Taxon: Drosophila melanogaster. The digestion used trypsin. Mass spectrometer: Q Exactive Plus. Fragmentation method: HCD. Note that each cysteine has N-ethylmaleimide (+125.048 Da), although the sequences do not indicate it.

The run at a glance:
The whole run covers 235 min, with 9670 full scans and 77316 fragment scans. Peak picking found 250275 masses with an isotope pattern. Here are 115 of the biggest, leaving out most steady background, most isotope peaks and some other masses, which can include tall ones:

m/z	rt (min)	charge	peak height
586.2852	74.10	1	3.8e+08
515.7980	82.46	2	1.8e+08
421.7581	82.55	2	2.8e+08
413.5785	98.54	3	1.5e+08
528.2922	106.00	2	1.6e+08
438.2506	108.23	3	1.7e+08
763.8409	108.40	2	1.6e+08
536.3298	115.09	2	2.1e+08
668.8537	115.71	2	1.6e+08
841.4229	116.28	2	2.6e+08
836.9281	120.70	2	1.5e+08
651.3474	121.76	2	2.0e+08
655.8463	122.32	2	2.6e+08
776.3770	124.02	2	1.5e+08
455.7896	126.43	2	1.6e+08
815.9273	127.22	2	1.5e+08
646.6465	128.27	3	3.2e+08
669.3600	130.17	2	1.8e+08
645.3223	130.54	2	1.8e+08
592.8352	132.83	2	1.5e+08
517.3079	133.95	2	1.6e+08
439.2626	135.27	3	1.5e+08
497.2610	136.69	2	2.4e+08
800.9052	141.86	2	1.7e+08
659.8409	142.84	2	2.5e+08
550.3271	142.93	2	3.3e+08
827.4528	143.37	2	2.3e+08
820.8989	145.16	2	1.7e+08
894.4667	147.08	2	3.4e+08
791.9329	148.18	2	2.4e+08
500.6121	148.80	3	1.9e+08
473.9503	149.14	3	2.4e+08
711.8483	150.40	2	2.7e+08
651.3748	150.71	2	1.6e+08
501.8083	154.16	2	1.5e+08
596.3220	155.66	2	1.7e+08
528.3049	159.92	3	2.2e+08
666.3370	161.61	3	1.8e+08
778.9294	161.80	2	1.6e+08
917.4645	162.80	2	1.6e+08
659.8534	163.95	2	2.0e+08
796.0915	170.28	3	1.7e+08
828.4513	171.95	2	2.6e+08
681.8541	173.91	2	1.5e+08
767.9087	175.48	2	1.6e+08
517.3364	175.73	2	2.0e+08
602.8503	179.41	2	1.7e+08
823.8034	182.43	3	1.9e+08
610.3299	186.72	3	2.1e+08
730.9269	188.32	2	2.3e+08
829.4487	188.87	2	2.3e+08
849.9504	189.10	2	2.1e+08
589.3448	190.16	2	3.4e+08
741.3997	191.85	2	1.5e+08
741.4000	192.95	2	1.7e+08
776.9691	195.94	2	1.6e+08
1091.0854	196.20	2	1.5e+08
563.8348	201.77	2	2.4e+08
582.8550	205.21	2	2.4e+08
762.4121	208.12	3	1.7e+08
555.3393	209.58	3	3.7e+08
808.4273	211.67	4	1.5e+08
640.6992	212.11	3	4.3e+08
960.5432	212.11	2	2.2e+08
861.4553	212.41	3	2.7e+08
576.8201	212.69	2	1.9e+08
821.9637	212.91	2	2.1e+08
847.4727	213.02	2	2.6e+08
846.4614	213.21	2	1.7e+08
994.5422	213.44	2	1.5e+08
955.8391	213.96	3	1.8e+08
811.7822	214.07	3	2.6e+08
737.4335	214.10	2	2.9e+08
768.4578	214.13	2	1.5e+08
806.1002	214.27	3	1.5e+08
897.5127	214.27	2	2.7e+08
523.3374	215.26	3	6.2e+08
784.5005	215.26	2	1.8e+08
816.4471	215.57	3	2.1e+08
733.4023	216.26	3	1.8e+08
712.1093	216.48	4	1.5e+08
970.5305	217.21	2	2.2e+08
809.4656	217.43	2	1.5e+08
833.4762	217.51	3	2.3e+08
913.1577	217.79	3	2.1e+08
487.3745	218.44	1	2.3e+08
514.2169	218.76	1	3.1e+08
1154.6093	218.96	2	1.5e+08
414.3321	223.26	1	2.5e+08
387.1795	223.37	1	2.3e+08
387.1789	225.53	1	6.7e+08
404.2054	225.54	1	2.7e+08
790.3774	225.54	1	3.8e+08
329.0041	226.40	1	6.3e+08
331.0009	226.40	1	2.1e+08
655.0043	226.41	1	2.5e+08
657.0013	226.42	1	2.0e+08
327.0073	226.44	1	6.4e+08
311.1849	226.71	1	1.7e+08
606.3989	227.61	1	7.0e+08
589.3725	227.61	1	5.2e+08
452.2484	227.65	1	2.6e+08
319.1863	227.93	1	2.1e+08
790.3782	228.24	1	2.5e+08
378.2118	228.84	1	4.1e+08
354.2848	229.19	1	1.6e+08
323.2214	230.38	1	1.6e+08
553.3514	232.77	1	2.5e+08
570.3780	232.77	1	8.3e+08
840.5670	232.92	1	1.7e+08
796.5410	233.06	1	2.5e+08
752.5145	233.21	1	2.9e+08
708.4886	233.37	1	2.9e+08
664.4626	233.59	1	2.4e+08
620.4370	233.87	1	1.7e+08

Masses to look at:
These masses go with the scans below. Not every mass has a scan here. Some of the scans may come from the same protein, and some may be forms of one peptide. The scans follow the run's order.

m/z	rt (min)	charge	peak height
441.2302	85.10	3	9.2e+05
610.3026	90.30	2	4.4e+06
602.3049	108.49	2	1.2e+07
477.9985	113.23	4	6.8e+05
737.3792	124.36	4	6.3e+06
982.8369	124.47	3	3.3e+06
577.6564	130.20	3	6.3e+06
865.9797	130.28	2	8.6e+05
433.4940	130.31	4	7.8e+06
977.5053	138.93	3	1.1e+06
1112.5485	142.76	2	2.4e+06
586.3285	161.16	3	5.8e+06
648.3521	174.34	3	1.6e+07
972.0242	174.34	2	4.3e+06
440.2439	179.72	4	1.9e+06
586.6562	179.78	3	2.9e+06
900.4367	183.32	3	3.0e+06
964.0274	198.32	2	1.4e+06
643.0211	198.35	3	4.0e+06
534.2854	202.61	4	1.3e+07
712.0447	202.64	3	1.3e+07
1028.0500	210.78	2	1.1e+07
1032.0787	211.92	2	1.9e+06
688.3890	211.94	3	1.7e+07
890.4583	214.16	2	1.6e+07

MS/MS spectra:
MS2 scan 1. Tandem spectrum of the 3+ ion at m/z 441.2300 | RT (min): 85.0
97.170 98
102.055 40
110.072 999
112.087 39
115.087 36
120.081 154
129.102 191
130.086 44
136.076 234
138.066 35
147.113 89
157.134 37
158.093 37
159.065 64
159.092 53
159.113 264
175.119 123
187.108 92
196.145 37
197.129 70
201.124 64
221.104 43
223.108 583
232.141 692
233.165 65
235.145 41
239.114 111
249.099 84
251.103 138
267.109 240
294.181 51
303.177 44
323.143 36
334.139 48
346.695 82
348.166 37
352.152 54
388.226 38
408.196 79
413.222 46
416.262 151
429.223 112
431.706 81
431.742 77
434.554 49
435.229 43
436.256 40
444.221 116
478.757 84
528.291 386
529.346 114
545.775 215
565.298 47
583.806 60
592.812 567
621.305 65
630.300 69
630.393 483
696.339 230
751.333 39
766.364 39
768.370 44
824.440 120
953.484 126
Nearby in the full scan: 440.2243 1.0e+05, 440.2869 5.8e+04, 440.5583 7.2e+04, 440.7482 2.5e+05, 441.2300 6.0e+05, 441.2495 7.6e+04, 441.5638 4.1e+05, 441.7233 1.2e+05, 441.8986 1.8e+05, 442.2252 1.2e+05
Best match: HEVGIRWPDGR (0.99)
From: Alpha-aminoadipic semialdehyde synthase, mitochondrial (BEST:CK02318, Q6NP53)
Ion assignments: y1 175.119, y2 232.141, y4 444.221, y5 630.300, y8++ 478.757, y9++ 528.291, y10++ 592.812, b2 267.109, b6++ 346.695, b9++ 545.775, y1-NH3 158.093, y10-H2O++ 583.806, b2-H2O 249.099, b3-H2O 348.166, a2 239.114, parent-H2O+++ 435.229, imm(E) 102.055, imm(H) 110.072, imm(R-NH3) 112.087, imm(W) 159.092

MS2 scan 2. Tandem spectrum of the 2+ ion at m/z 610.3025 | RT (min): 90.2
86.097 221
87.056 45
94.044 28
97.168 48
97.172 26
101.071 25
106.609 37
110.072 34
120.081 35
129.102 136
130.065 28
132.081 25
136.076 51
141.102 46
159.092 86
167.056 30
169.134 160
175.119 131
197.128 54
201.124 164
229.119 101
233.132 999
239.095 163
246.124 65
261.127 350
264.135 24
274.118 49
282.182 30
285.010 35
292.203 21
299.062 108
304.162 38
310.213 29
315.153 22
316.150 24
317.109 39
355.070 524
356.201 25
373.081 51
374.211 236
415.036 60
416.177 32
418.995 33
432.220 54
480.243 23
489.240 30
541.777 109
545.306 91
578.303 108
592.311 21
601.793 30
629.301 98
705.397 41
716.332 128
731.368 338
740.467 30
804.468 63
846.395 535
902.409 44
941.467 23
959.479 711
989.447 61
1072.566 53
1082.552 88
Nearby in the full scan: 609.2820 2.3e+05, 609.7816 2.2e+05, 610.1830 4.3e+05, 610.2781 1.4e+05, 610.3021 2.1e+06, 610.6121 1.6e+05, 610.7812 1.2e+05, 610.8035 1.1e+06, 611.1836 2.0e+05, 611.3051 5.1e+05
Best match: M[Oxidation]ILDGEIQER (0.99)
From: Alpha-aminoadipic semialdehyde synthase, mitochondrial (BEST:CK02318, Q6NP53)
Ion assignments: y1 175.119, y2 304.162, y3 432.220, y4 545.306, y6 731.368, y7 846.395, y8 959.479, y8++ 480.243, y9 1072.566, b2 261.127, b3 374.211, b4 489.240, y8-H2O 941.467, b2-CH4SO 197.128, b3-CH4SO 310.213, b3-H2O 356.201, a2 233.132, parent-CH4SO++ 578.303, parent-NH3++ 601.793, internal-LD-CO 201.124, internal-LD 229.119, imm(L/I) 86.097, imm(Q) 101.071
Probable second peptide in the scan: DSNVVLVAM[Oxidation]AGK (2+, m/z 610.32): b3 317.109, b4 416.177, y6 592.311, y7 705.397, y8 804.468

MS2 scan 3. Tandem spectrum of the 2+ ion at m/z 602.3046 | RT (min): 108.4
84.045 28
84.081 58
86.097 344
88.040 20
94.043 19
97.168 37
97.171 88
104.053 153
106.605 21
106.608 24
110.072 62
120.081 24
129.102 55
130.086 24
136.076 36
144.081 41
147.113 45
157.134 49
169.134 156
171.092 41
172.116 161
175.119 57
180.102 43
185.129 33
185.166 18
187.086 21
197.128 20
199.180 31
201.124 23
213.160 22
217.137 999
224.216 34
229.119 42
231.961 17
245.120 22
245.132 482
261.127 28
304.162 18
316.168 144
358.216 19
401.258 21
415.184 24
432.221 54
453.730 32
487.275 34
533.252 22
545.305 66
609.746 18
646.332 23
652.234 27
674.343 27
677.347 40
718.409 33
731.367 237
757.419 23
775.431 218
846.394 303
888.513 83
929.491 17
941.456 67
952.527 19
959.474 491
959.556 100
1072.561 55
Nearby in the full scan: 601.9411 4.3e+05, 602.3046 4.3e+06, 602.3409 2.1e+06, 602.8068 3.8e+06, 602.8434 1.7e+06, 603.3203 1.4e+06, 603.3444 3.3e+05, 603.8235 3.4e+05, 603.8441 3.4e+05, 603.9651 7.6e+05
Relative to scan 2, the neutral mass is about 16.00 Da lighter. Recurring here: that scan's y1, y2, y3, y4, y6, y7, y8 and y9. Moved by the same mass: that scan's b2 to 245.132, b3 to 358.216.
Best match: MILDGEIQER (0.99)
From: Alpha-aminoadipic semialdehyde synthase, mitochondrial (BEST:CK02318, Q6NP53)
Ion assignments: y1 175.119, y2 304.162, y3 432.221, y4 545.305, y5 674.343, y6 731.367, y7 846.394, y8 959.474, y9 1072.561, b2 245.132, b3 358.216, y7-NH3++ 415.184, a2 217.137, internal-LD-CO 201.124, internal-LD 229.119, imm(E-H2O) 84.045, imm(L/I) 86.097, imm(D) 88.040, imm(M) 104.053
Probable second peptide in the scan: LMAIGTQTGALK (2+, m/z 602.34): y1 147.113, b3 316.168, y7 718.409, y8 775.431, y9 888.513, y10 959.556

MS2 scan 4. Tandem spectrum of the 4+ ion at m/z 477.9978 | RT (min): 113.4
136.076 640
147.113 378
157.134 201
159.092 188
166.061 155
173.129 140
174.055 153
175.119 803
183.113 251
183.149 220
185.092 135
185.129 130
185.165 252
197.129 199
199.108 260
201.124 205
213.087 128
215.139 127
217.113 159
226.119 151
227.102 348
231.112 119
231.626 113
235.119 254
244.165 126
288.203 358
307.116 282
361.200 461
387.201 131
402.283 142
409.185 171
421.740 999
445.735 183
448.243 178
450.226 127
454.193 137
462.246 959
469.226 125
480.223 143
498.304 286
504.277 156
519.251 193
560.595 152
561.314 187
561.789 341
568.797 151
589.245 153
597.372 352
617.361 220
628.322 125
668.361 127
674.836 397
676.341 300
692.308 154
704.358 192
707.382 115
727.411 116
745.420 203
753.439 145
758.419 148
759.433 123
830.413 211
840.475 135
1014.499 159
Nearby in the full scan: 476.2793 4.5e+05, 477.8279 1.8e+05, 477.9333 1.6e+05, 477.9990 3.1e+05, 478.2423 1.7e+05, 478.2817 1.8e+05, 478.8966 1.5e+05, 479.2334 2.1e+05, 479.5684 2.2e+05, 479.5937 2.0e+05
Best match: PEPHALLHPSGPDVTWR (0.99)
From: Alpha-aminoadipic semialdehyde synthase, mitochondrial (BEST:CK02318, Q6NP53)
Ion assignments: y1 175.119, y2 361.200, y3 462.246, y3++ 231.626, y4 561.314, y5 676.341, y6++ 387.201, y7 830.413, y9 1014.499, b2 227.102, b4++ 231.112, b7 758.419, b8++ 448.243, b11++ 568.797, b13++ 674.836, b13+++ 450.226, a2 199.108, internal-PSGPD 454.193, imm(W) 159.092

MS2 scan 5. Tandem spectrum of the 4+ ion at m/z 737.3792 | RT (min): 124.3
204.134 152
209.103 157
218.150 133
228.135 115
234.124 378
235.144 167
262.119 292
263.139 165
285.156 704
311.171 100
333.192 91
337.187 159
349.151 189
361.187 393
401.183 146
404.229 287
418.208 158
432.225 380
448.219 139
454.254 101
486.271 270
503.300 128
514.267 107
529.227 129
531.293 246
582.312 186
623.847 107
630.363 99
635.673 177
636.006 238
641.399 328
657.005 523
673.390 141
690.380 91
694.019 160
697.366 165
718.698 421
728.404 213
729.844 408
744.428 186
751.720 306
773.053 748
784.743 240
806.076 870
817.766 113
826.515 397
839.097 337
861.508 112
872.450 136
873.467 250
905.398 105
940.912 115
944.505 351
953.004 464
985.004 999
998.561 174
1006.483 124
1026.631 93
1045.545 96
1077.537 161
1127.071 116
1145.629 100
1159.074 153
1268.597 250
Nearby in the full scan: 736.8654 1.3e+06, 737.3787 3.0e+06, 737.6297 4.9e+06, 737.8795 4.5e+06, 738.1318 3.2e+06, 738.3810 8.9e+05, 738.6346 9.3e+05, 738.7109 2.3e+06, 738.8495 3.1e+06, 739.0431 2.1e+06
Best match: GINFVVYGQPQGHSAM[Oxidation]AM[Oxidation]TVGKPAAIAAK (0.90)
From: Alpha-aminoadipic semialdehyde synthase, mitochondrial (BEST:CK02318, Q6NP53)
Ion assignments: y2 218.150, y7 641.399, y9 826.515, y11 1026.631, y18++ 872.450, y20++ 985.004, y20+++ 657.005, y22++ 1077.537, y22+++ 718.698, y23++ 1159.074, y23+++ 773.053, y24+++ 806.076, y25+++ 839.097, b3 285.156, b4 432.225, b5 531.293, b6 630.363, y20-CH4SO++ 953.004, y22-CH4SO++ 1045.545, y23-CH4SO++ 1127.071, b5-NH3 514.267, a4 404.229, a5 503.300, internal-IN 228.135, internal-NF-CO 234.124, internal-VY-CO 235.144, internal-NF 262.119, internal-VY 263.139, internal-YGQ 349.151, internal-NFV 361.187, internal-VYGQ 448.219

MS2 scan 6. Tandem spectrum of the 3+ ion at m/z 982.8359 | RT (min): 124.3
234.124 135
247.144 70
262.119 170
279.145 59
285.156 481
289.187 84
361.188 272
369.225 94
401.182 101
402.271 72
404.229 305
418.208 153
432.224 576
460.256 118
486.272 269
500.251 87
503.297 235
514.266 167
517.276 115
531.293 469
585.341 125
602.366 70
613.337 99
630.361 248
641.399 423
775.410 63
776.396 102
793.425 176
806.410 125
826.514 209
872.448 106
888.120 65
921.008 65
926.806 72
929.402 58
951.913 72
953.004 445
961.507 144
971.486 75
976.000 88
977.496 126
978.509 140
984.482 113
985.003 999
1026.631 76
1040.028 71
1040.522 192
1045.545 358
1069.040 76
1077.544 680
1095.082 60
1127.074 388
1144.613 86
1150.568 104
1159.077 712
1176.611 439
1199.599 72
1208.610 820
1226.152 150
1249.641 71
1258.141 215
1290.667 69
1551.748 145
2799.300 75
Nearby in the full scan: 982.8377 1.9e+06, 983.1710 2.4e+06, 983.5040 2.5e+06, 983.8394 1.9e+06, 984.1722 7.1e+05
Same neutral mass as scan 5, at another charge and at about the same time. The peaks in common include that scan's b6, y7, y9, y11, y18++, y20++, y22++ and y23++.
Best match: GINFVVYGQPQGHSAM[Oxidation]AM[Oxidation]TVGKPAAIAAK (0.90)
From: Alpha-aminoadipic semialdehyde synthase, mitochondrial (BEST:CK02318, Q6NP53)
Ion assignments: y3 289.187, y4 402.271, y7 641.399, y9 826.514, y11 1026.631, y16++ 775.410, y18++ 872.448, y20++ 985.003, y22++ 1077.544, y23++ 1159.077, y24++ 1208.610, y25++ 1258.141, y26+++ 888.120, b3 285.156, b4 432.224, b5 531.293, b6 630.361, b7 793.425, b9 978.509, y20-CH4SO++ 953.004, y20-H2O++ 976.000, y21-H2O++ 1040.028, y21-NH3++ 1040.522, y22-CH4SO++ 1045.545, y22-NH3++ 1069.040, y23-CH4SO++ 1127.074, y23-NH3++ 1150.568, y24-CH4SO++ 1176.611, y24-H2O++ 1199.599, y25-CH4SO++ 1226.152, y25-NH3++ 1249.641, b5-NH3 514.266, b6-NH3 613.337, b7-NH3 776.396, a4 404.229, a5 503.297, a6 602.366, parent-CH4SO+++ 961.507, internal-NF-CO 234.124, internal-FV 247.144, internal-NF 262.119, internal-NFV 361.188, internal-NFVV 460.256

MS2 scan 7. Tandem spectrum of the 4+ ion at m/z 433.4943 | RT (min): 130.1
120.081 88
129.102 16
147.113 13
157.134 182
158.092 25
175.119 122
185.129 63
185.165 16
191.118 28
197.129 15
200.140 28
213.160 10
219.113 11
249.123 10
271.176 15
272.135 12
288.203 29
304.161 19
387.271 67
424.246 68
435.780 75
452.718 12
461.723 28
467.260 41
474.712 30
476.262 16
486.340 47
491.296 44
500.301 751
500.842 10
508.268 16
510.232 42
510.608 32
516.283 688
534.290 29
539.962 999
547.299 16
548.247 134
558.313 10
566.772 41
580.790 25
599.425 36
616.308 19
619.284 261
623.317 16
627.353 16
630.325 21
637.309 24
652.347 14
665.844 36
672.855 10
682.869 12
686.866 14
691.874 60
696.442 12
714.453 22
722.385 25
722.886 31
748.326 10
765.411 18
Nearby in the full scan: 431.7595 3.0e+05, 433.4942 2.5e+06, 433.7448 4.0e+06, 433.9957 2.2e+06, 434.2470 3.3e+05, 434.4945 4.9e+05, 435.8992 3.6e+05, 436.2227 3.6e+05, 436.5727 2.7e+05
Best match: LAFERDERDLVVLR (0.99)
From: Alpha-aminoadipic semialdehyde synthase, mitochondrial (BEST:CK02318, Q6NP53)
Ion assignments: y1 175.119, y2 288.203, y3 387.271, y4 486.340, y5 599.425, y6 714.453, y7++ 435.780, y8++ 500.301, y10+++ 424.246, y11+++ 467.260, y12+++ 516.283, y13+++ 539.962, b2 185.129, b9++ 566.772, b10++ 623.317, b11++ 672.855, b12++ 722.385, y1-NH3 158.092, y2-NH3 271.176, y6-H2O 696.442, y8-H2O++ 491.296, y10-NH3++ 627.353, y11-NH3++ 691.874, y12-NH3++ 765.411, a2 157.134, internal-LV-CO 185.165, internal-AF-CO 191.118, internal-LV 213.160, internal-AF 219.113, internal-RD 272.135, internal-FERD 548.247, imm(F) 120.081, b12++ M+1 722.886

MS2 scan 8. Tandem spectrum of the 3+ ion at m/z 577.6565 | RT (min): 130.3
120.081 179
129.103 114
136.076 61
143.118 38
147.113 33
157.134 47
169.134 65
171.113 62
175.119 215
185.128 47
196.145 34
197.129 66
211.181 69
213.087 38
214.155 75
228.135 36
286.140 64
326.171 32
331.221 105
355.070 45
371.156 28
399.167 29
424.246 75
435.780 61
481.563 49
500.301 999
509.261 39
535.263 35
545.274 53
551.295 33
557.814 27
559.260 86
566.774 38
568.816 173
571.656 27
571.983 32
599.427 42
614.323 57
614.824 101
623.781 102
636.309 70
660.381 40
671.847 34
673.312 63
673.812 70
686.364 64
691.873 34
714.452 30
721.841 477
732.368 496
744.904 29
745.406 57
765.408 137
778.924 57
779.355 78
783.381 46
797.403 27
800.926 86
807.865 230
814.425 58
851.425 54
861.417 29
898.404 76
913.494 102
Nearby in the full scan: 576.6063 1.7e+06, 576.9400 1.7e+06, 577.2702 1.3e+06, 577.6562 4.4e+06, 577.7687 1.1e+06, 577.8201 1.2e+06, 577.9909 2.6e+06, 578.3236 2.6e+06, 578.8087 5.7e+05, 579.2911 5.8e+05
The same neutral mass as scan 7, at another charge and at about the same time. The peaks in common include scan 7's b2, b9++, y1, y5, y6, y7++ and y8++.
Best match: LAFERDERDLVVLR (0.99)
From: Alpha-aminoadipic semialdehyde synthase, mitochondrial (BEST:CK02318, Q6NP53)
Ion assignments: y1 175.119, y5 599.427, y6 714.452, y7++ 435.780, y8++ 500.301, y9++ 557.814, b2 185.128, b6 732.368, b7 861.417, b8++ 509.261, b9++ 566.774, b13++ 778.924, y11-NH3++ 691.873, y12-NH3++ 765.408, y13-NH3++ 800.926, a2 157.134, parent-H2O+++ 571.656, parent-NH3+++ 571.983, imm(F) 120.081

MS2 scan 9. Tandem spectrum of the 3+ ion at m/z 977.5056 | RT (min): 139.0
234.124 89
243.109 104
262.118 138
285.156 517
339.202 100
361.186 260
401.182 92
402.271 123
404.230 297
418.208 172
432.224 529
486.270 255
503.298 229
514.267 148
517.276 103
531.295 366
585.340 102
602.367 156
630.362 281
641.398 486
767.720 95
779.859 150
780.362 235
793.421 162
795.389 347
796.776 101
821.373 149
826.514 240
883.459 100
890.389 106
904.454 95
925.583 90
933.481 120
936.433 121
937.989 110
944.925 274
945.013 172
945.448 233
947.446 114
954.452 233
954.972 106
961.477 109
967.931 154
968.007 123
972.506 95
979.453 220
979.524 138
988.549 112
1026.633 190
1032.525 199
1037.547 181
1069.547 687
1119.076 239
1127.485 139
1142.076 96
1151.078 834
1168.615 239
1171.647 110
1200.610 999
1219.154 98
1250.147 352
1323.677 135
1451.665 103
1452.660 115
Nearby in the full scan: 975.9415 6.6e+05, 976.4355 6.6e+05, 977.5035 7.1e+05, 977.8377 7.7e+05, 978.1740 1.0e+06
Best match: GINFVVYGQPQGHSAM[Oxidation]AMTVGKPAAIAAK (0.45); GINFVVYGQPQGHSAMAM[Oxidation]TVGKPAAIAAK (0.45)
From: Alpha-aminoadipic semialdehyde synthase, mitochondrial (BEST:CK02318, Q6NP53)
Ion assignments (best match): y4 402.271, y7 641.398, y9 826.514, y10 925.583, y11 1026.633, y22++ 1069.547, y23++ 1151.078, y24++ 1200.610, y25++ 1250.147, y26++ 1323.677, b3 285.156, b4 432.224, b5 531.295, b6 630.362, b7 793.421, y20-H2O++ 968.007, y21-NH3++ 1032.525, y22-CH4SO++ 1037.547, y23-CH4SO++ 1119.076, y23-H2O++ 1142.076, y24-CH4SO++ 1168.615, b5-NH3 514.267, b9-NH3 961.477, a4 404.230, a5 503.298, a6 602.367, internal-NF-CO 234.124, internal-NF 262.118, internal-NFV 361.186

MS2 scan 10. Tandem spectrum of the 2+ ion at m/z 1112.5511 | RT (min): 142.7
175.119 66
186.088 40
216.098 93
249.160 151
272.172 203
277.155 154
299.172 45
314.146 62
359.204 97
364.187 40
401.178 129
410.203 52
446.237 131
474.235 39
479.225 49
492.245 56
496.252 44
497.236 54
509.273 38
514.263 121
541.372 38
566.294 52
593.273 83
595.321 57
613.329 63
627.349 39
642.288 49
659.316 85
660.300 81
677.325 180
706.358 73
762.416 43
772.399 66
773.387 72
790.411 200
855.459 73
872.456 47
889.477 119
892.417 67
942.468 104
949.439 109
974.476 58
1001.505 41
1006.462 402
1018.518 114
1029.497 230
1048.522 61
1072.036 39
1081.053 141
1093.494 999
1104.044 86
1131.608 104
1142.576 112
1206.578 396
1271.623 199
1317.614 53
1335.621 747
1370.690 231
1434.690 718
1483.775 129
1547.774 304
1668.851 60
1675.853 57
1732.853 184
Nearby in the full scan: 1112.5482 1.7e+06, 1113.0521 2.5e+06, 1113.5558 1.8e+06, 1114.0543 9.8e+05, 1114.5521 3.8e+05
Best match: YLSQGQIVEISGGGELM[Oxidation]SSPR (0.99)
From: Alpha-aminoadipic semialdehyde synthase, mitochondrial (BEST:CK02318, Q6NP53)
Ion assignments: y1 175.119, y2 272.172, y3 359.204, y4 446.237, y5 593.273, y6 706.358, y8 892.417, y9 949.439, y10 1006.462, y11 1093.494, y12 1206.578, y13 1335.621, y14 1434.690, y15 1547.774, y17 1732.853, y19++ 974.476, b2 277.155, b3 364.187, b4 492.245, b6 677.325, b7 790.411, b8 889.477, b9 1018.518, b10 1131.608, y10-CH4SO 942.468, y11-CH4SO 1029.497, y12-CH4SO 1142.576, y13-CH4SO 1271.623, y13-H2O 1317.614, y14-CH4SO 1370.690, y15-CH4SO 1483.775, y17-CH4SO 1668.851, b4-H2O 474.235, b6-H2O 659.316, b6-NH3 660.300, b7-H2O 772.399, b7-NH3 773.387, b8-NH3 872.456, a2 249.160, a7 762.416, parent-NH3++ 1104.044, internal-QG 186.088, internal-SQ 216.098, internal-GQI 299.172, internal-QGQ 314.146, internal-SQGQ 401.178

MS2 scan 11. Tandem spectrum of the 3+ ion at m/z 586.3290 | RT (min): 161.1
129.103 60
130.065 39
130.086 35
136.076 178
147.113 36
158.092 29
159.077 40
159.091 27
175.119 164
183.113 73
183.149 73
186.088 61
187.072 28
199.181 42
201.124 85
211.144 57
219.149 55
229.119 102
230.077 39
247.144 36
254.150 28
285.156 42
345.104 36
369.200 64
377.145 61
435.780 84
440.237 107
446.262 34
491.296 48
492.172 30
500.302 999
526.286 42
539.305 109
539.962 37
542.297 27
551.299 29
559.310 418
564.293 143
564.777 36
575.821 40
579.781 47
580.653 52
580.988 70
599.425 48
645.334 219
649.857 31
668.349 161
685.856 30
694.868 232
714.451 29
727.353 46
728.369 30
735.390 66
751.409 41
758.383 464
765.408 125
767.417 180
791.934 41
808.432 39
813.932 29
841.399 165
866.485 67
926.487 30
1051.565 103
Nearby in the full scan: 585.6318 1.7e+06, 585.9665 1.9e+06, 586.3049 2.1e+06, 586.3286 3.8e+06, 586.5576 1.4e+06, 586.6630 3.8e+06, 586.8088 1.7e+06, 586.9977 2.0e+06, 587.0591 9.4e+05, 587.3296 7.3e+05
Against scan 7, this peptide measures about 26.02 Da heavier. Shared peaks include that scan's y1, y5, y6, y7++, y8++ and y13+++. Moved by the same mass, divided by the ion's charge: scan 7's b2 to 211.144, b9++ to 579.781, b11++ to 685.856, b12++ to 735.390.
Best match: [Delta:H(2)C(2)]-LAFERDERDLVVLR (0.85); another sequence or form (0.15)
From: Alpha-aminoadipic semialdehyde synthase, mitochondrial (BEST:CK02318, Q6NP53)
Ion assignments: y1 175.119, y5 599.425, y6 714.451, y7++ 435.780, y8++ 500.302, y13+++ 539.962, b2 211.144, b6 758.383, b9++ 579.781, b11++ 685.856, b12++ 735.390, b13++ 791.934, y1-NH3 158.092, y8-H2O++ 491.296, y12-NH3++ 765.408, a2 183.149, parent-NH3+++ 580.653, parent-NH3+++ M+1 580.988

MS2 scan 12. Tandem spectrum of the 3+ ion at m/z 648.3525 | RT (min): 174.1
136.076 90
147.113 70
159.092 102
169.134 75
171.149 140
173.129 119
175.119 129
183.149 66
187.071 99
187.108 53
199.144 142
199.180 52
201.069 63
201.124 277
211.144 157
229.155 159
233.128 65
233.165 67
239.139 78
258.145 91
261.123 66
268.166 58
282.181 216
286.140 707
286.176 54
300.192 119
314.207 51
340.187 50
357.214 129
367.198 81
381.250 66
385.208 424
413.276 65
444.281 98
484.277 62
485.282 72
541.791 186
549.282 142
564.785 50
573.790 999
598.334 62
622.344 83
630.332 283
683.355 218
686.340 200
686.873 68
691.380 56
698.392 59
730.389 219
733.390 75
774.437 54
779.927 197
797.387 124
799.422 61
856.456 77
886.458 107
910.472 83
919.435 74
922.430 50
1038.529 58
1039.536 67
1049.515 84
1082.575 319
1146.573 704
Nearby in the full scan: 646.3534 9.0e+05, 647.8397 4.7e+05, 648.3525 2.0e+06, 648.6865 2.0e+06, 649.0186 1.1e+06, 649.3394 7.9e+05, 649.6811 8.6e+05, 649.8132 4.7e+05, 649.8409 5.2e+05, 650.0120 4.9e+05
Best match: ADVVVSLLPYSLHGM[Oxidation]VAR (0.99)
From: Alpha-aminoadipic semialdehyde synthase, mitochondrial (BEST:CK02318, Q6NP53)
Ion assignments: y1 175.119, y5 549.282, y6 686.340, y7 799.422, y8 886.458, y9 1049.515, y10 1146.573, y10++ 573.790, y11++ 630.332, y12++ 686.873, y13++ 730.389, y14++ 779.927, b2 187.071, b3 286.140, b4 385.208, b5 484.277, y5-CH4SO 485.282, y6-CH4SO 622.344, y10-CH4SO 1082.575, y10-CH4SO++ 541.791, y10-H2O++ 564.785, y11-CH4SO++ 598.334, y13-CH4SO++ 698.392, b4-H2O 367.198, a3 258.145, a4 357.214, internal-VV-CO 171.149, internal-SL-CO 173.129, internal-LP-CO 183.149, internal-VS 187.108, internal-VV 199.144, internal-SL 201.124, internal-LP 211.144, internal-PY-CO 233.128, internal-PY 261.123, internal-VVS-H2O 268.166, internal-VSL-H2O 282.181, internal-VVS 286.176, internal-VSL 300.192, internal-SLL 314.207, internal-VSLL 413.276, imm(Y) 136.076

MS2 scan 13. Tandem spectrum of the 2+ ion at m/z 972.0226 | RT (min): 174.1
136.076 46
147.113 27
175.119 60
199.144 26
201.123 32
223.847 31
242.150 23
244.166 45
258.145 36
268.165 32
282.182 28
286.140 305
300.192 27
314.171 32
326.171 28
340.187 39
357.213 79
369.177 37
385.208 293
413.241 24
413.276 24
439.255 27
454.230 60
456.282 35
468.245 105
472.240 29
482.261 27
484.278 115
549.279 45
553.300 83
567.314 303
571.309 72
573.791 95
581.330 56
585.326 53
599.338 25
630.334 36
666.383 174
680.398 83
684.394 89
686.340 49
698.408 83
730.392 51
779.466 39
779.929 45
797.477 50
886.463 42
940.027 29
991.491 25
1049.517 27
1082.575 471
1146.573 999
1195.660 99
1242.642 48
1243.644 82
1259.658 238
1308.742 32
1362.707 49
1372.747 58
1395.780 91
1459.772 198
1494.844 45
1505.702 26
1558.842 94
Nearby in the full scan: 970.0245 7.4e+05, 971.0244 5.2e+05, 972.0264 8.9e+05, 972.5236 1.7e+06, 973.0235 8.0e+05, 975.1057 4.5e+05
The same neutral mass as scan 12, in a different charge state and at about the same time. Shared peaks include scan 12's y6, y8, y9, y10, y10++, y11++, y13++ and y14++.
Best match: ADVVVSLLPYSLHGM[Oxidation]VAR (0.99)
From: Alpha-aminoadipic semialdehyde synthase, mitochondrial (BEST:CK02318, Q6NP53)
Ion assignments: y1 175.119, y5 549.279, y6 686.340, y8 886.463, y9 1049.517, y10 1146.573, y10++ 573.791, y11 1259.658, y11++ 630.334, y12 1372.747, y13 1459.772, y13++ 730.392, y14 1558.842, y14++ 779.929, b3 286.140, b4 385.208, b5 484.278, b6 571.309, b7 684.394, b8 797.477, y10-CH4SO 1082.575, y11-CH4SO 1195.660, y11-NH3 1242.642, y12-CH4SO 1308.742, y13-CH4SO 1395.780, y14-CH4SO 1494.844, b6-H2O 553.300, b7-H2O 666.383, b8-H2O 779.466, a3 258.145, a4 357.213, a5 456.282, parent-CH4SO++ 940.027, internal-VV 199.144, internal-SL 201.123, internal-VSL-H2O 282.182, internal-VSL 300.192, internal-DVV 314.171, internal-DVVV 413.241, internal-VSLL 413.276, imm(Y) 136.076

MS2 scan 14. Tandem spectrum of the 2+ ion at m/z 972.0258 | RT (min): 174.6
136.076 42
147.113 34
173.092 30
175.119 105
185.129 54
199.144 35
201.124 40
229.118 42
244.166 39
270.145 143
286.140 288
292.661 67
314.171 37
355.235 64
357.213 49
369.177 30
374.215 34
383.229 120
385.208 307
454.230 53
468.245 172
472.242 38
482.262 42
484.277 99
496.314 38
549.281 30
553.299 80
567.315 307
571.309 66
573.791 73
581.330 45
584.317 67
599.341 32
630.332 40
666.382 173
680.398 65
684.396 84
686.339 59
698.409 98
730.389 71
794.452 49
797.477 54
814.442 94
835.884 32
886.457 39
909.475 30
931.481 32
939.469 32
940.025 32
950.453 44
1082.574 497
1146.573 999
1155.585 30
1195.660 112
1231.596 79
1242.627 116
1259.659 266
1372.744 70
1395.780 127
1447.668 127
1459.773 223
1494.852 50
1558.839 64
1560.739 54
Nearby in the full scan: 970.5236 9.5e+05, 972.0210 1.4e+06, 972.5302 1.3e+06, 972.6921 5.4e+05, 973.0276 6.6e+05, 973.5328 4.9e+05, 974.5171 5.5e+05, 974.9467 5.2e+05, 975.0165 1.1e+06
The same neutral mass as scan 12, at another charge. The peaks in common include scan 12's y1, y5, y6, y8, y10, y10++, y11++ and y13++.
Best match: ADVVVSLLPYSLHGM[Oxidation]VAR (0.99)
From: Alpha-aminoadipic semialdehyde synthase, mitochondrial (BEST:CK02318, Q6NP53)
Ion assignments: y1 175.119, y5 549.281, y6 686.339, y8 886.457, y10 1146.573, y10++ 573.791, y11 1259.659, y11++ 630.332, y12 1372.744, y13 1459.773, y13++ 730.389, y14 1558.839, b3 286.140, b4 385.208, b5 484.277, b6 571.309, b7 684.396, b8 797.477, y10-CH4SO 1082.574, y11-CH4SO 1195.660, y11-NH3 1242.627, y13-CH4SO 1395.780, y14-CH4SO 1494.852, b6-H2O 553.299, b7-H2O 666.382, a4 357.213, parent-CH4SO++ 940.025, internal-VV 199.144, internal-SL 201.124, internal-DVV 314.171, imm(Y) 136.076

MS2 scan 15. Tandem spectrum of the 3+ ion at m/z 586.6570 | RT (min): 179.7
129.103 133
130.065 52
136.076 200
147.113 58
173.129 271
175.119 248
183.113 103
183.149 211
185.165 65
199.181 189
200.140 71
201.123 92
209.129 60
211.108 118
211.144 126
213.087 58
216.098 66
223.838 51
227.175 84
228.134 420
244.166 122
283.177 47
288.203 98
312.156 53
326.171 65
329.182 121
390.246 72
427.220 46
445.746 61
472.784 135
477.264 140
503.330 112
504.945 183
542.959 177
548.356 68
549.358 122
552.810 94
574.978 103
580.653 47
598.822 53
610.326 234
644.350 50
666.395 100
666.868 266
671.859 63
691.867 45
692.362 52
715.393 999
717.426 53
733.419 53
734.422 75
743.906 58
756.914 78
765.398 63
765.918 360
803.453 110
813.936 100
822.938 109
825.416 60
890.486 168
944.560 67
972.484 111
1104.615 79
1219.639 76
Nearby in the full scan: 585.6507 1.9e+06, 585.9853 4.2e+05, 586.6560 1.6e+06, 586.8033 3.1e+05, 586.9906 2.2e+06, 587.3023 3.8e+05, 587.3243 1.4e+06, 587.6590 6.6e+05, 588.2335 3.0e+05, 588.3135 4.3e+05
Best match: LNTPLDTLSHYLSKR (0.99)
From: Alpha-aminoadipic semialdehyde synthase, mitochondrial (BEST:CK02318, Q6NP53)
Ion assignments: y1 175.119, y3 390.246, y4 503.330, y5 666.395, y6 803.453, y7 890.486, y7++ 445.746, y9 1104.615, y9++ 552.810, y10 1219.639, y10++ 610.326, y11++ 666.868, y12++ 715.393, y12+++ 477.264, y13++ 765.918, y14++ 822.938, b2 228.134, b3 329.182, y13-H2O++ 756.914, y14-H2O++ 813.936, b2-NH3 211.108, b3-NH3 312.156, a2 200.140, parent-H2O+++ 580.653, internal-LS-CO 173.129, internal-LS-H2O 183.113, internal-PL-CO 183.149, internal-LS 201.123, internal-PL 211.144, internal-NT 216.098, internal-PLD 326.171, internal-TPLD 427.220, imm(Y) 136.076

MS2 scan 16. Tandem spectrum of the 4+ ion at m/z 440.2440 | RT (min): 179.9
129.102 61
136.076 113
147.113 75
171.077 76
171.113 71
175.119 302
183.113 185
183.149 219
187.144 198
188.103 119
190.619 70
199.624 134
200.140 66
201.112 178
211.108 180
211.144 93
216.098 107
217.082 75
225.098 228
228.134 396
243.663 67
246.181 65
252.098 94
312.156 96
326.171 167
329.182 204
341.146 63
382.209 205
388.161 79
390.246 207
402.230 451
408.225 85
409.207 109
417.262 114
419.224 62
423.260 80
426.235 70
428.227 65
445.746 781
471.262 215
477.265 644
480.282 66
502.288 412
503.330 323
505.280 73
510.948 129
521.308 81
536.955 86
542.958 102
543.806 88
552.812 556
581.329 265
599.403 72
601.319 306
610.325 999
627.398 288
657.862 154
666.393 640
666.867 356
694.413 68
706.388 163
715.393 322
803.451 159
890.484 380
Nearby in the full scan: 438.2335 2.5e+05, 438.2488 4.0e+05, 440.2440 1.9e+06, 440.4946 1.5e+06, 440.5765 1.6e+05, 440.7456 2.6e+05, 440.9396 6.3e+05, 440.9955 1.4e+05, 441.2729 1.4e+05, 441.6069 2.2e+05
Same neutral mass as scan 15, in a different charge state and at about the same time. Shared peaks include that scan's y6, y7, y7++, y9++, y10++, y11++, y12++ and y12+++.
Best match: LNTPLDTLSHYLSKR (0.99)
From: Alpha-aminoadipic semialdehyde synthase, mitochondrial (BEST:CK02318, Q6NP53)
Ion assignments: y1 175.119, y3 390.246, y4 503.330, y5 666.393, y6 803.451, y6++ 402.230, y7 890.484, y7++ 445.746, y8++ 502.288, y9++ 552.812, y10++ 610.325, y11++ 666.867, y12++ 715.393, y12+++ 477.265, y13+++ 510.948, b2 228.134, b3 329.182, b4 426.235, y9-H2O++ 543.806, y10-H2O++ 601.319, y11-H2O++ 657.862, y12-H2O++ 706.388, b2-NH3 211.108, b3-NH3 312.156, b4-H2O 408.225, b4-NH3 409.207, b5-H2O 521.308, a2 200.140, internal-PL-CO 183.149, internal-NT-CO 188.103, internal-PL 211.144, internal-NT 216.098, internal-DT 217.082, internal-SH 225.098, internal-PLD 326.171, internal-SHY 388.161, imm(Y) 136.076
Probable second peptide in the scan: FRLPLITAYVK (3+, m/z 440.94): y1 147.113, y2 246.181, b3 417.262, y4 480.282, y5 581.329, b5 627.398, y6 694.413

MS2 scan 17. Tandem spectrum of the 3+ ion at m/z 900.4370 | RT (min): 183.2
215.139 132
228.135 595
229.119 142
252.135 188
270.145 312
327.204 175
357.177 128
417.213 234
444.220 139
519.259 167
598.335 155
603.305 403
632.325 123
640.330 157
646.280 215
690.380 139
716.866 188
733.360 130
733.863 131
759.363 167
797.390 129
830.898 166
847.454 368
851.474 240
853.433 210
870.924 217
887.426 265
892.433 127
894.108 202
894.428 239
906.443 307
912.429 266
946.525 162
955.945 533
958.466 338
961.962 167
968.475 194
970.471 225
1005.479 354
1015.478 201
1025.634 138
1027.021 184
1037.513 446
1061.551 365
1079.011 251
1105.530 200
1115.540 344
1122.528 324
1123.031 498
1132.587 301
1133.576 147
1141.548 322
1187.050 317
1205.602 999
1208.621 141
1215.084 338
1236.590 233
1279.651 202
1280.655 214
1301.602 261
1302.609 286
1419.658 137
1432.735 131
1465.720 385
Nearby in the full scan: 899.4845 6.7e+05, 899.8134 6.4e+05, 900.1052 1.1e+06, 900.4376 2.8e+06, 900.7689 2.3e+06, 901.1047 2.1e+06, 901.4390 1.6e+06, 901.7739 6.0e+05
Best match: GAVVESFVSYCGGLPAPEHSNNALR (0.90)
From: Alpha-aminoadipic semialdehyde synthase, mitochondrial (BEST:CK02318, Q6NP53)
Ion assignments: y9 1037.513, y9++ 519.259, y11 1205.602, y11++ 603.305, y14 1432.735, y14++ 716.866, y15++ 830.898, y16++ 912.429, y17++ 955.945, y18++ 1005.479, y19++ 1079.011, y20++ 1122.528, y21++ 1187.050, y22++ 1236.590, b3 228.135, b4 327.204, parent-H2O+++ 894.428, y20++ M+1 1123.031

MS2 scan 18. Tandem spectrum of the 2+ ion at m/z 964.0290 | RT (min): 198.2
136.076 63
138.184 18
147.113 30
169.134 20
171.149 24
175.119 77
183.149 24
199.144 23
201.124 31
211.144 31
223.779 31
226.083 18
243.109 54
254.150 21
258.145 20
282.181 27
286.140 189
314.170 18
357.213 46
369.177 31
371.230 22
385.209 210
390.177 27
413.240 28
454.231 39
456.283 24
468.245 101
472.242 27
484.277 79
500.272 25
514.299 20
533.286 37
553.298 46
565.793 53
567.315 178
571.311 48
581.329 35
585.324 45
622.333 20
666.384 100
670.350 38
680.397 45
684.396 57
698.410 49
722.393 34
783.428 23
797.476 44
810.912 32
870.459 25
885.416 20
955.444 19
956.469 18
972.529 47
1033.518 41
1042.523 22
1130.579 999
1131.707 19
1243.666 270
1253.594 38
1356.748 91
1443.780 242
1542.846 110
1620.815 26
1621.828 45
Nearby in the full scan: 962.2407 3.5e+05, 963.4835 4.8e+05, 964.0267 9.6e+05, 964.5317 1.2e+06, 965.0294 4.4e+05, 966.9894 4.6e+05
Relative to scan 13, this peptide measures about 15.99 Da lighter. Shared peaks include that scan's b3, b4, b5, b6, b7, b8 and y1. Shifted by that mass: scan 13's y5 to 533.286, y6 to 670.350, y8 to 870.459, y9 to 1033.518, y10 to 1130.579.
Best match: ADVVVSLLPYSLHGMVAR (0.99)
From: Alpha-aminoadipic semialdehyde synthase, mitochondrial (BEST:CK02318, Q6NP53)
Ion assignments: y1 175.119, y5 533.286, y6 670.350, y7 783.428, y8 870.459, y9 1033.518, y10 1130.579, y10++ 565.793, y11 1243.666, y11++ 622.333, y12 1356.748, y13 1443.780, y13++ 722.393, y14 1542.846, b3 286.140, b4 385.209, b5 484.277, b6 571.311, b7 684.396, b8 797.476, b6-H2O 553.298, b7-H2O 666.384, a3 258.145, a4 357.213, a5 456.283, internal-VV-CO 171.149, internal-LP-CO 183.149, internal-VV 199.144, internal-SL 201.124, internal-LP 211.144, internal-DVV 314.170, internal-DVVV 413.240, imm(Y) 136.076

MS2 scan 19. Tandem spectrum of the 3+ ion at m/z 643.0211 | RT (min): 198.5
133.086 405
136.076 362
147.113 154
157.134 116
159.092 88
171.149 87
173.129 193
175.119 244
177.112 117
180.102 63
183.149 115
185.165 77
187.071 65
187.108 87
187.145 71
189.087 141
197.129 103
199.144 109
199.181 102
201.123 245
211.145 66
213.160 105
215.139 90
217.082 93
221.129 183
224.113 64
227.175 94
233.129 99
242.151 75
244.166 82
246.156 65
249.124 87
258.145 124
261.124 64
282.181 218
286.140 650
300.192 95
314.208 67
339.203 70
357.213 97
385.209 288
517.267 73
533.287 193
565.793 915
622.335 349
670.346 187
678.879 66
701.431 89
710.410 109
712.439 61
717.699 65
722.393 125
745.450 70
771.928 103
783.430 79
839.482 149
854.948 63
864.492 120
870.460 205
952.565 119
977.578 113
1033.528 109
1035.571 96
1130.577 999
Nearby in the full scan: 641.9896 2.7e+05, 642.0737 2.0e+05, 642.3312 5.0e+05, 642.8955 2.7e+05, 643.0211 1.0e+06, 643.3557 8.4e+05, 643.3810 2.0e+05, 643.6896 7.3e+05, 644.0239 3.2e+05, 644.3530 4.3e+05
Same neutral mass as scan 18, in a different charge state and at about the same time. The peaks in common include scan 18's y6, y7, y8, y9, y10, y10++, y11++ and y13++.
Best match: ADVVVSLLPYSLHGMVAR (0.99)
From: Alpha-aminoadipic semialdehyde synthase, mitochondrial (BEST:CK02318, Q6NP53)
Ion assignments: y1 175.119, y2 246.156, y5 533.287, y6 670.346, y7 783.430, y8 870.460, y9 1033.528, y9++ 517.267, y10 1130.577, y10++ 565.793, y11++ 622.335, y12++ 678.879, y13++ 722.393, y14++ 771.928, b2 187.071, b3 286.140, b4 385.209, a3 258.145, a4 357.213, internal-VV-CO 171.149, internal-SL-CO 173.129, internal-LP-CO 183.149, internal-VS 187.108, internal-VV 199.144, internal-LL-CO 199.181, internal-SL 201.123, internal-LP 211.145, internal-LL 227.175, internal-PY-CO 233.129, internal-PY 261.124, internal-VSL-H2O 282.181, internal-VSL 300.192, internal-SLL 314.208, imm(Y) 136.076

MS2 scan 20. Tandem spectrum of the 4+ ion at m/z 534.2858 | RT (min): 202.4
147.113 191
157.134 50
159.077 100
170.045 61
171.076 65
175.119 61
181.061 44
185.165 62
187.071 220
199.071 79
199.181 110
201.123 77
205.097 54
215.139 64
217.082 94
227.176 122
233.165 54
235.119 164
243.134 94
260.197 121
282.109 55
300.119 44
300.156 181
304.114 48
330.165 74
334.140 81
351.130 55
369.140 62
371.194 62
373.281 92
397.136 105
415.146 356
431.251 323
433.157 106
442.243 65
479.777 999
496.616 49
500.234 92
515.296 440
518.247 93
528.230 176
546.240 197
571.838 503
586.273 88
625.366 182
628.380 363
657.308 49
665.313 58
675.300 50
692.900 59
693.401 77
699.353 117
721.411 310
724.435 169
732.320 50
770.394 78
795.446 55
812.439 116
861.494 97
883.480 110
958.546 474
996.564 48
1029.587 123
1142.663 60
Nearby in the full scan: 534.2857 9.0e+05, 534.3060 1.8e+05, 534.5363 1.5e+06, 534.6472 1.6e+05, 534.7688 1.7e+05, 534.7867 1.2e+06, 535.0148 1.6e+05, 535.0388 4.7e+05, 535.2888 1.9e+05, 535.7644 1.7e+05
Best match: ESTDLFGELLAPHVHDIIK (0.99)
From: Alpha-aminoadipic semialdehyde synthase, mitochondrial (BEST:CK02318, Q6NP53)
Ion assignments: y1 147.113, y2 260.197, y3 373.281, y5 625.366, y6 724.435, y7 861.494, y7++ 431.251, y8 958.546, y8++ 479.777, y9 1029.587, y9++ 515.296, y10 1142.663, y10++ 571.838, y11++ 628.380, y12++ 692.900, y13++ 721.411, b2 217.082, b4 433.157, b5 546.240, b2-H2O 199.071, b3-H2O 300.119, b4-H2O 415.146, b5-H2O 528.230, b6-H2O 675.300, b7-H2O 732.320, a5 518.247, internal-GE-CO 159.077, internal-GE 187.071, internal-LL-CO 199.181, internal-FG 205.097, internal-EL-CO 215.139, internal-LL 227.176, internal-PH 235.119, internal-EL 243.134, internal-GEL 300.156, internal-STD 304.114, internal-TDL 330.165, internal-FGE 334.140, internal-PHVHD 586.273, internal-PHVHDI 699.353, y12++ M+1 693.401

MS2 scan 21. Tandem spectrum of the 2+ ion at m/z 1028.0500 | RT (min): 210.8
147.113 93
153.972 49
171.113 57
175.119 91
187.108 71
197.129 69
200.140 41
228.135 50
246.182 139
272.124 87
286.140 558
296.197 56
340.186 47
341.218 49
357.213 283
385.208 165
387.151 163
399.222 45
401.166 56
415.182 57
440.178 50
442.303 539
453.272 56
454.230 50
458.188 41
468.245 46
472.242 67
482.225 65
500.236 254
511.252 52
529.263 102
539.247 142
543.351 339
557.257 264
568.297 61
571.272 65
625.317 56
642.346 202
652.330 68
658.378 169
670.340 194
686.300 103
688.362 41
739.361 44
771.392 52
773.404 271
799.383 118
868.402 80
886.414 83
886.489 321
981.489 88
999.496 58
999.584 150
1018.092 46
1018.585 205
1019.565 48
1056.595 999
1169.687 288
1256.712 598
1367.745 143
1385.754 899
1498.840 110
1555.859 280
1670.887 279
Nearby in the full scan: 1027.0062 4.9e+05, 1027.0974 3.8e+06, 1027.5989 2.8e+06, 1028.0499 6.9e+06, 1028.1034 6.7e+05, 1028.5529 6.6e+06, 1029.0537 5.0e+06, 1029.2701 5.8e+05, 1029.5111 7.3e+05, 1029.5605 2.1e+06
Best match: IGDVDGIESLGLLDDTPVVK (0.99)
From: Alpha-aminoadipic semialdehyde synthase, mitochondrial (BEST:CK02318, Q6NP53)
Ion assignments: y1 147.113, y2 246.182, y4 442.303, y5 543.351, y6 658.378, y7 773.404, y8 886.489, y10 1056.595, y11 1169.687, y12 1256.712, y13 1385.754, y14 1498.840, y15 1555.859, y16 1670.887, b2 171.113, b3 286.140, b4 385.208, b5 500.236, b6 557.257, b7 670.340, b8 799.383, b9 886.414, b10 999.496, y13-H2O 1367.745, b5-H2O 482.225, b6-H2O 539.247, b7-H2O 652.330, b9-H2O 868.402, b10-H2O 981.489, a4 357.213, a5 472.242, a6 529.263, a7 642.346, a8 771.392, internal-PV 197.129, internal-GDV 272.124, internal-PVV 296.197, internal-GDVD 387.151, internal-GLLD 399.222, internal-DGIE 415.182

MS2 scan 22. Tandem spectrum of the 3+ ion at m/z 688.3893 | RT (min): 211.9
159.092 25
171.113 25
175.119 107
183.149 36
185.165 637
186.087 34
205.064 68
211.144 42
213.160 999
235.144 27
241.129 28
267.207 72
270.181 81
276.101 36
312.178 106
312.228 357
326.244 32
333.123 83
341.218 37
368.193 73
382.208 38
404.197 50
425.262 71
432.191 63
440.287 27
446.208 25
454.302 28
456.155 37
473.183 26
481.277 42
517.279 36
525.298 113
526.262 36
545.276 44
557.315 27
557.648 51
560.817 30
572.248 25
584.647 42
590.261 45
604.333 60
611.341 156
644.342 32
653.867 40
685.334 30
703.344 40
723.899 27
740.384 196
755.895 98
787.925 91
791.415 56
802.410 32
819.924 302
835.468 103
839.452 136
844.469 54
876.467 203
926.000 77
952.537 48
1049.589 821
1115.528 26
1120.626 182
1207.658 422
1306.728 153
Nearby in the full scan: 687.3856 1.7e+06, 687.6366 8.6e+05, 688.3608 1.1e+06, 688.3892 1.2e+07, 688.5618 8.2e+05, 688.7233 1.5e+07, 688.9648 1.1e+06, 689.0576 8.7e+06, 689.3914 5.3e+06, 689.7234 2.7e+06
Best match: VLVLGAGM[Oxidation]VSAPLVEWLHR (0.99)
From: Alpha-aminoadipic semialdehyde synthase, mitochondrial (BEST:CK02318, Q6NP53)
Ion assignments: y1 175.119, y2 312.178, y3 425.262, y4 611.341, y5 740.384, y6 839.452, y7 952.537, y8 1049.589, y8++ 525.298, y9 1120.626, y9++ 560.817, y10 1207.658, y10++ 604.333, y11 1306.728, y11++ 653.867, y13++ 755.895, y14++ 791.415, y15++ 819.924, y16++ 876.467, y16+++ 584.647, y17++ 926.000, b2 213.160, b3 312.228, y13-CH4SO++ 723.899, y15-CH4SO++ 787.925, y16-CH4SO++ 844.469, a2 185.165, internal-LG 171.113, internal-PL-CO 183.149, internal-GAG 186.087, internal-GM[Oxidation] 205.064, internal-PL 211.144, internal-VLG 270.181, internal-AGM[Oxidation] 276.101, internal-LVL 326.244, internal-GAGM[Oxidation] 333.123, internal-VLGA 341.218, imm(W) 159.092

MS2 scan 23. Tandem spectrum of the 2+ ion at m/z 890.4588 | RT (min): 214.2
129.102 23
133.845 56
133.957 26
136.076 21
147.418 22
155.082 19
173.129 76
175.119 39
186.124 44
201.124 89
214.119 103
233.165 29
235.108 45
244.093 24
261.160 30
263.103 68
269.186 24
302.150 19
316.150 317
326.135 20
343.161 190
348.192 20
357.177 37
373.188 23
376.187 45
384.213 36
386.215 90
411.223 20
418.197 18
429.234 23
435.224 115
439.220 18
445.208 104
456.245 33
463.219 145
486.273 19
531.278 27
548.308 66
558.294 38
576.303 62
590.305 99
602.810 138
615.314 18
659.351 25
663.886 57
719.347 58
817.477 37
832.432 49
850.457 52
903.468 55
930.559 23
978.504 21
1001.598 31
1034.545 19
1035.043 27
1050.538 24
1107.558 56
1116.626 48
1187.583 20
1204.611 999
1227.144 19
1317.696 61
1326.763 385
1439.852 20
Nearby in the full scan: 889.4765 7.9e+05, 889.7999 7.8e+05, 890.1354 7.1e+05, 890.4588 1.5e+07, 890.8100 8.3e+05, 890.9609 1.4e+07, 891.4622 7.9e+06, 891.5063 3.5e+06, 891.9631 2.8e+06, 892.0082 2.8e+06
Best match: SLDFLPGFALEGFPNR (0.99)
From: Alpha-aminoadipic semialdehyde synthase, mitochondrial (BEST:CK02318, Q6NP53)
Ion assignments: y1 175.119, y3 386.215, y5 590.305, y6 719.347, y7 832.432, y8 903.468, y9 1050.538, y10 1107.558, y11 1204.611, y11++ 602.810, y12 1317.696, y12++ 659.351, b2 201.124, b3 316.150, b4 463.219, b5 576.303, y11-NH3 1187.583, b4-H2O 445.208, b5-H2O 558.294, a2 173.129, a4 435.224, a5 548.308, internal-PG 155.082, internal-FL-CO 233.165, internal-DF-CO 235.108, internal-FL 261.160, internal-DF 263.103, internal-PGF 302.150, internal-PGFA 373.188, internal-LDF 376.187, internal-PGFAL 486.273, internal-PGFALE 615.314

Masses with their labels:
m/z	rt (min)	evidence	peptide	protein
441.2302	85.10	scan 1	HEVGIRWPDGR	Alpha-aminoadipic semialdehyde synthase, mitochondrial (Q6NP53)
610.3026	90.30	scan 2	M[Oxidation]ILDGEIQER	Alpha-aminoadipic semialdehyde synthase, mitochondrial (Q6NP53)
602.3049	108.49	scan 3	MILDGEIQER	Alpha-aminoadipic semialdehyde synthase, mitochondrial (Q6NP53)
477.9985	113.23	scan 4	PEPHALLHPSGPDVTWR	Alpha-aminoadipic semialdehyde synthase, mitochondrial (Q6NP53)
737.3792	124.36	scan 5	GINFVVYGQPQGHSAM[Oxidation]AM[Oxidation]TVGKPAAIAAK	Alpha-aminoadipic semialdehyde synthase, mitochondrial (Q6NP53)
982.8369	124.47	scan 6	GINFVVYGQPQGHSAM[Oxidation]AM[Oxidation]TVGKPAAIAAK	Alpha-aminoadipic semialdehyde synthase, mitochondrial (Q6NP53)
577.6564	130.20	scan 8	LAFERDERDLVVLR	Alpha-aminoadipic semialdehyde synthase, mitochondrial (Q6NP53)
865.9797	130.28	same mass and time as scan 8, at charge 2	LAFERDERDLVVLR	Alpha-aminoadipic semialdehyde synthase, mitochondrial (Q6NP53)
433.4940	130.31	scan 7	LAFERDERDLVVLR	Alpha-aminoadipic semialdehyde synthase, mitochondrial (Q6NP53)
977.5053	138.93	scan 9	GINFVVYGQPQGHSAM[Oxidation]AMTVGKPAAIAAK (site uncertain)	Alpha-aminoadipic semialdehyde synthase, mitochondrial (Q6NP53)
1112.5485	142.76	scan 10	YLSQGQIVEISGGGELM[Oxidation]SSPR	Alpha-aminoadipic semialdehyde synthase, mitochondrial (Q6NP53)
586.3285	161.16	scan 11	[Delta:H(2)C(2)]-LAFERDERDLVVLR	Alpha-aminoadipic semialdehyde synthase, mitochondrial (Q6NP53)
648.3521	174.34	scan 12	ADVVVSLLPYSLHGM[Oxidation]VAR	Alpha-aminoadipic semialdehyde synthase, mitochondrial (Q6NP53)
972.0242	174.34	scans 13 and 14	ADVVVSLLPYSLHGM[Oxidation]VAR	Alpha-aminoadipic semialdehyde synthase, mitochondrial (Q6NP53)
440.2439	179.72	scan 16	LNTPLDTLSHYLSKR	Alpha-aminoadipic semialdehyde synthase, mitochondrial (Q6NP53)
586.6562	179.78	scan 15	LNTPLDTLSHYLSKR	Alpha-aminoadipic semialdehyde synthase, mitochondrial (Q6NP53)
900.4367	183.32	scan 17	GAVVESFVSYCGGLPAPEHSNNALR	Alpha-aminoadipic semialdehyde synthase, mitochondrial (Q6NP53)
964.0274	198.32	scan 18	ADVVVSLLPYSLHGMVAR	Alpha-aminoadipic semialdehyde synthase, mitochondrial (Q6NP53)
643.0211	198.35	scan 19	ADVVVSLLPYSLHGMVAR	Alpha-aminoadipic semialdehyde synthase, mitochondrial (Q6NP53)
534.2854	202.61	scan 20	ESTDLFGELLAPHVHDIIK	Alpha-aminoadipic semialdehyde synthase, mitochondrial (Q6NP53)
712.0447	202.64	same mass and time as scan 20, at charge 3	ESTDLFGELLAPHVHDIIK	Alpha-aminoadipic semialdehyde synthase, mitochondrial (Q6NP53)
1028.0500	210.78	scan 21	IGDVDGIESLGLLDDTPVVK	Alpha-aminoadipic semialdehyde synthase, mitochondrial (Q6NP53)
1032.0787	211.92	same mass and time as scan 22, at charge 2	VLVLGAGM[Oxidation]VSAPLVEWLHR	Alpha-aminoadipic semialdehyde synthase, mitochondrial (Q6NP53)
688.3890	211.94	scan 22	VLVLGAGM[Oxidation]VSAPLVEWLHR	Alpha-aminoadipic semialdehyde synthase, mitochondrial (Q6NP53)
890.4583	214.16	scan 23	SLDFLPGFALEGFPNR	Alpha-aminoadipic semialdehyde synthase, mitochondrial (Q6NP53)

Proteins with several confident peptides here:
- Scans 1, 2, 3, 4, 5, 6, 7, 8, 9, 10, 11, 12, 13, 14, 15, 16, 17, 18, 19, 20, 21, 22 and 23: 13 peptides of Alpha-aminoadipic semialdehyde synthase, mitochondrial (BEST:CK02318, Q6NP53). These scans cover residues 445-463, 522-540, 587-604, 663-687, 707-743, 786-802, 829-888 and 893-931 of its 964 residues.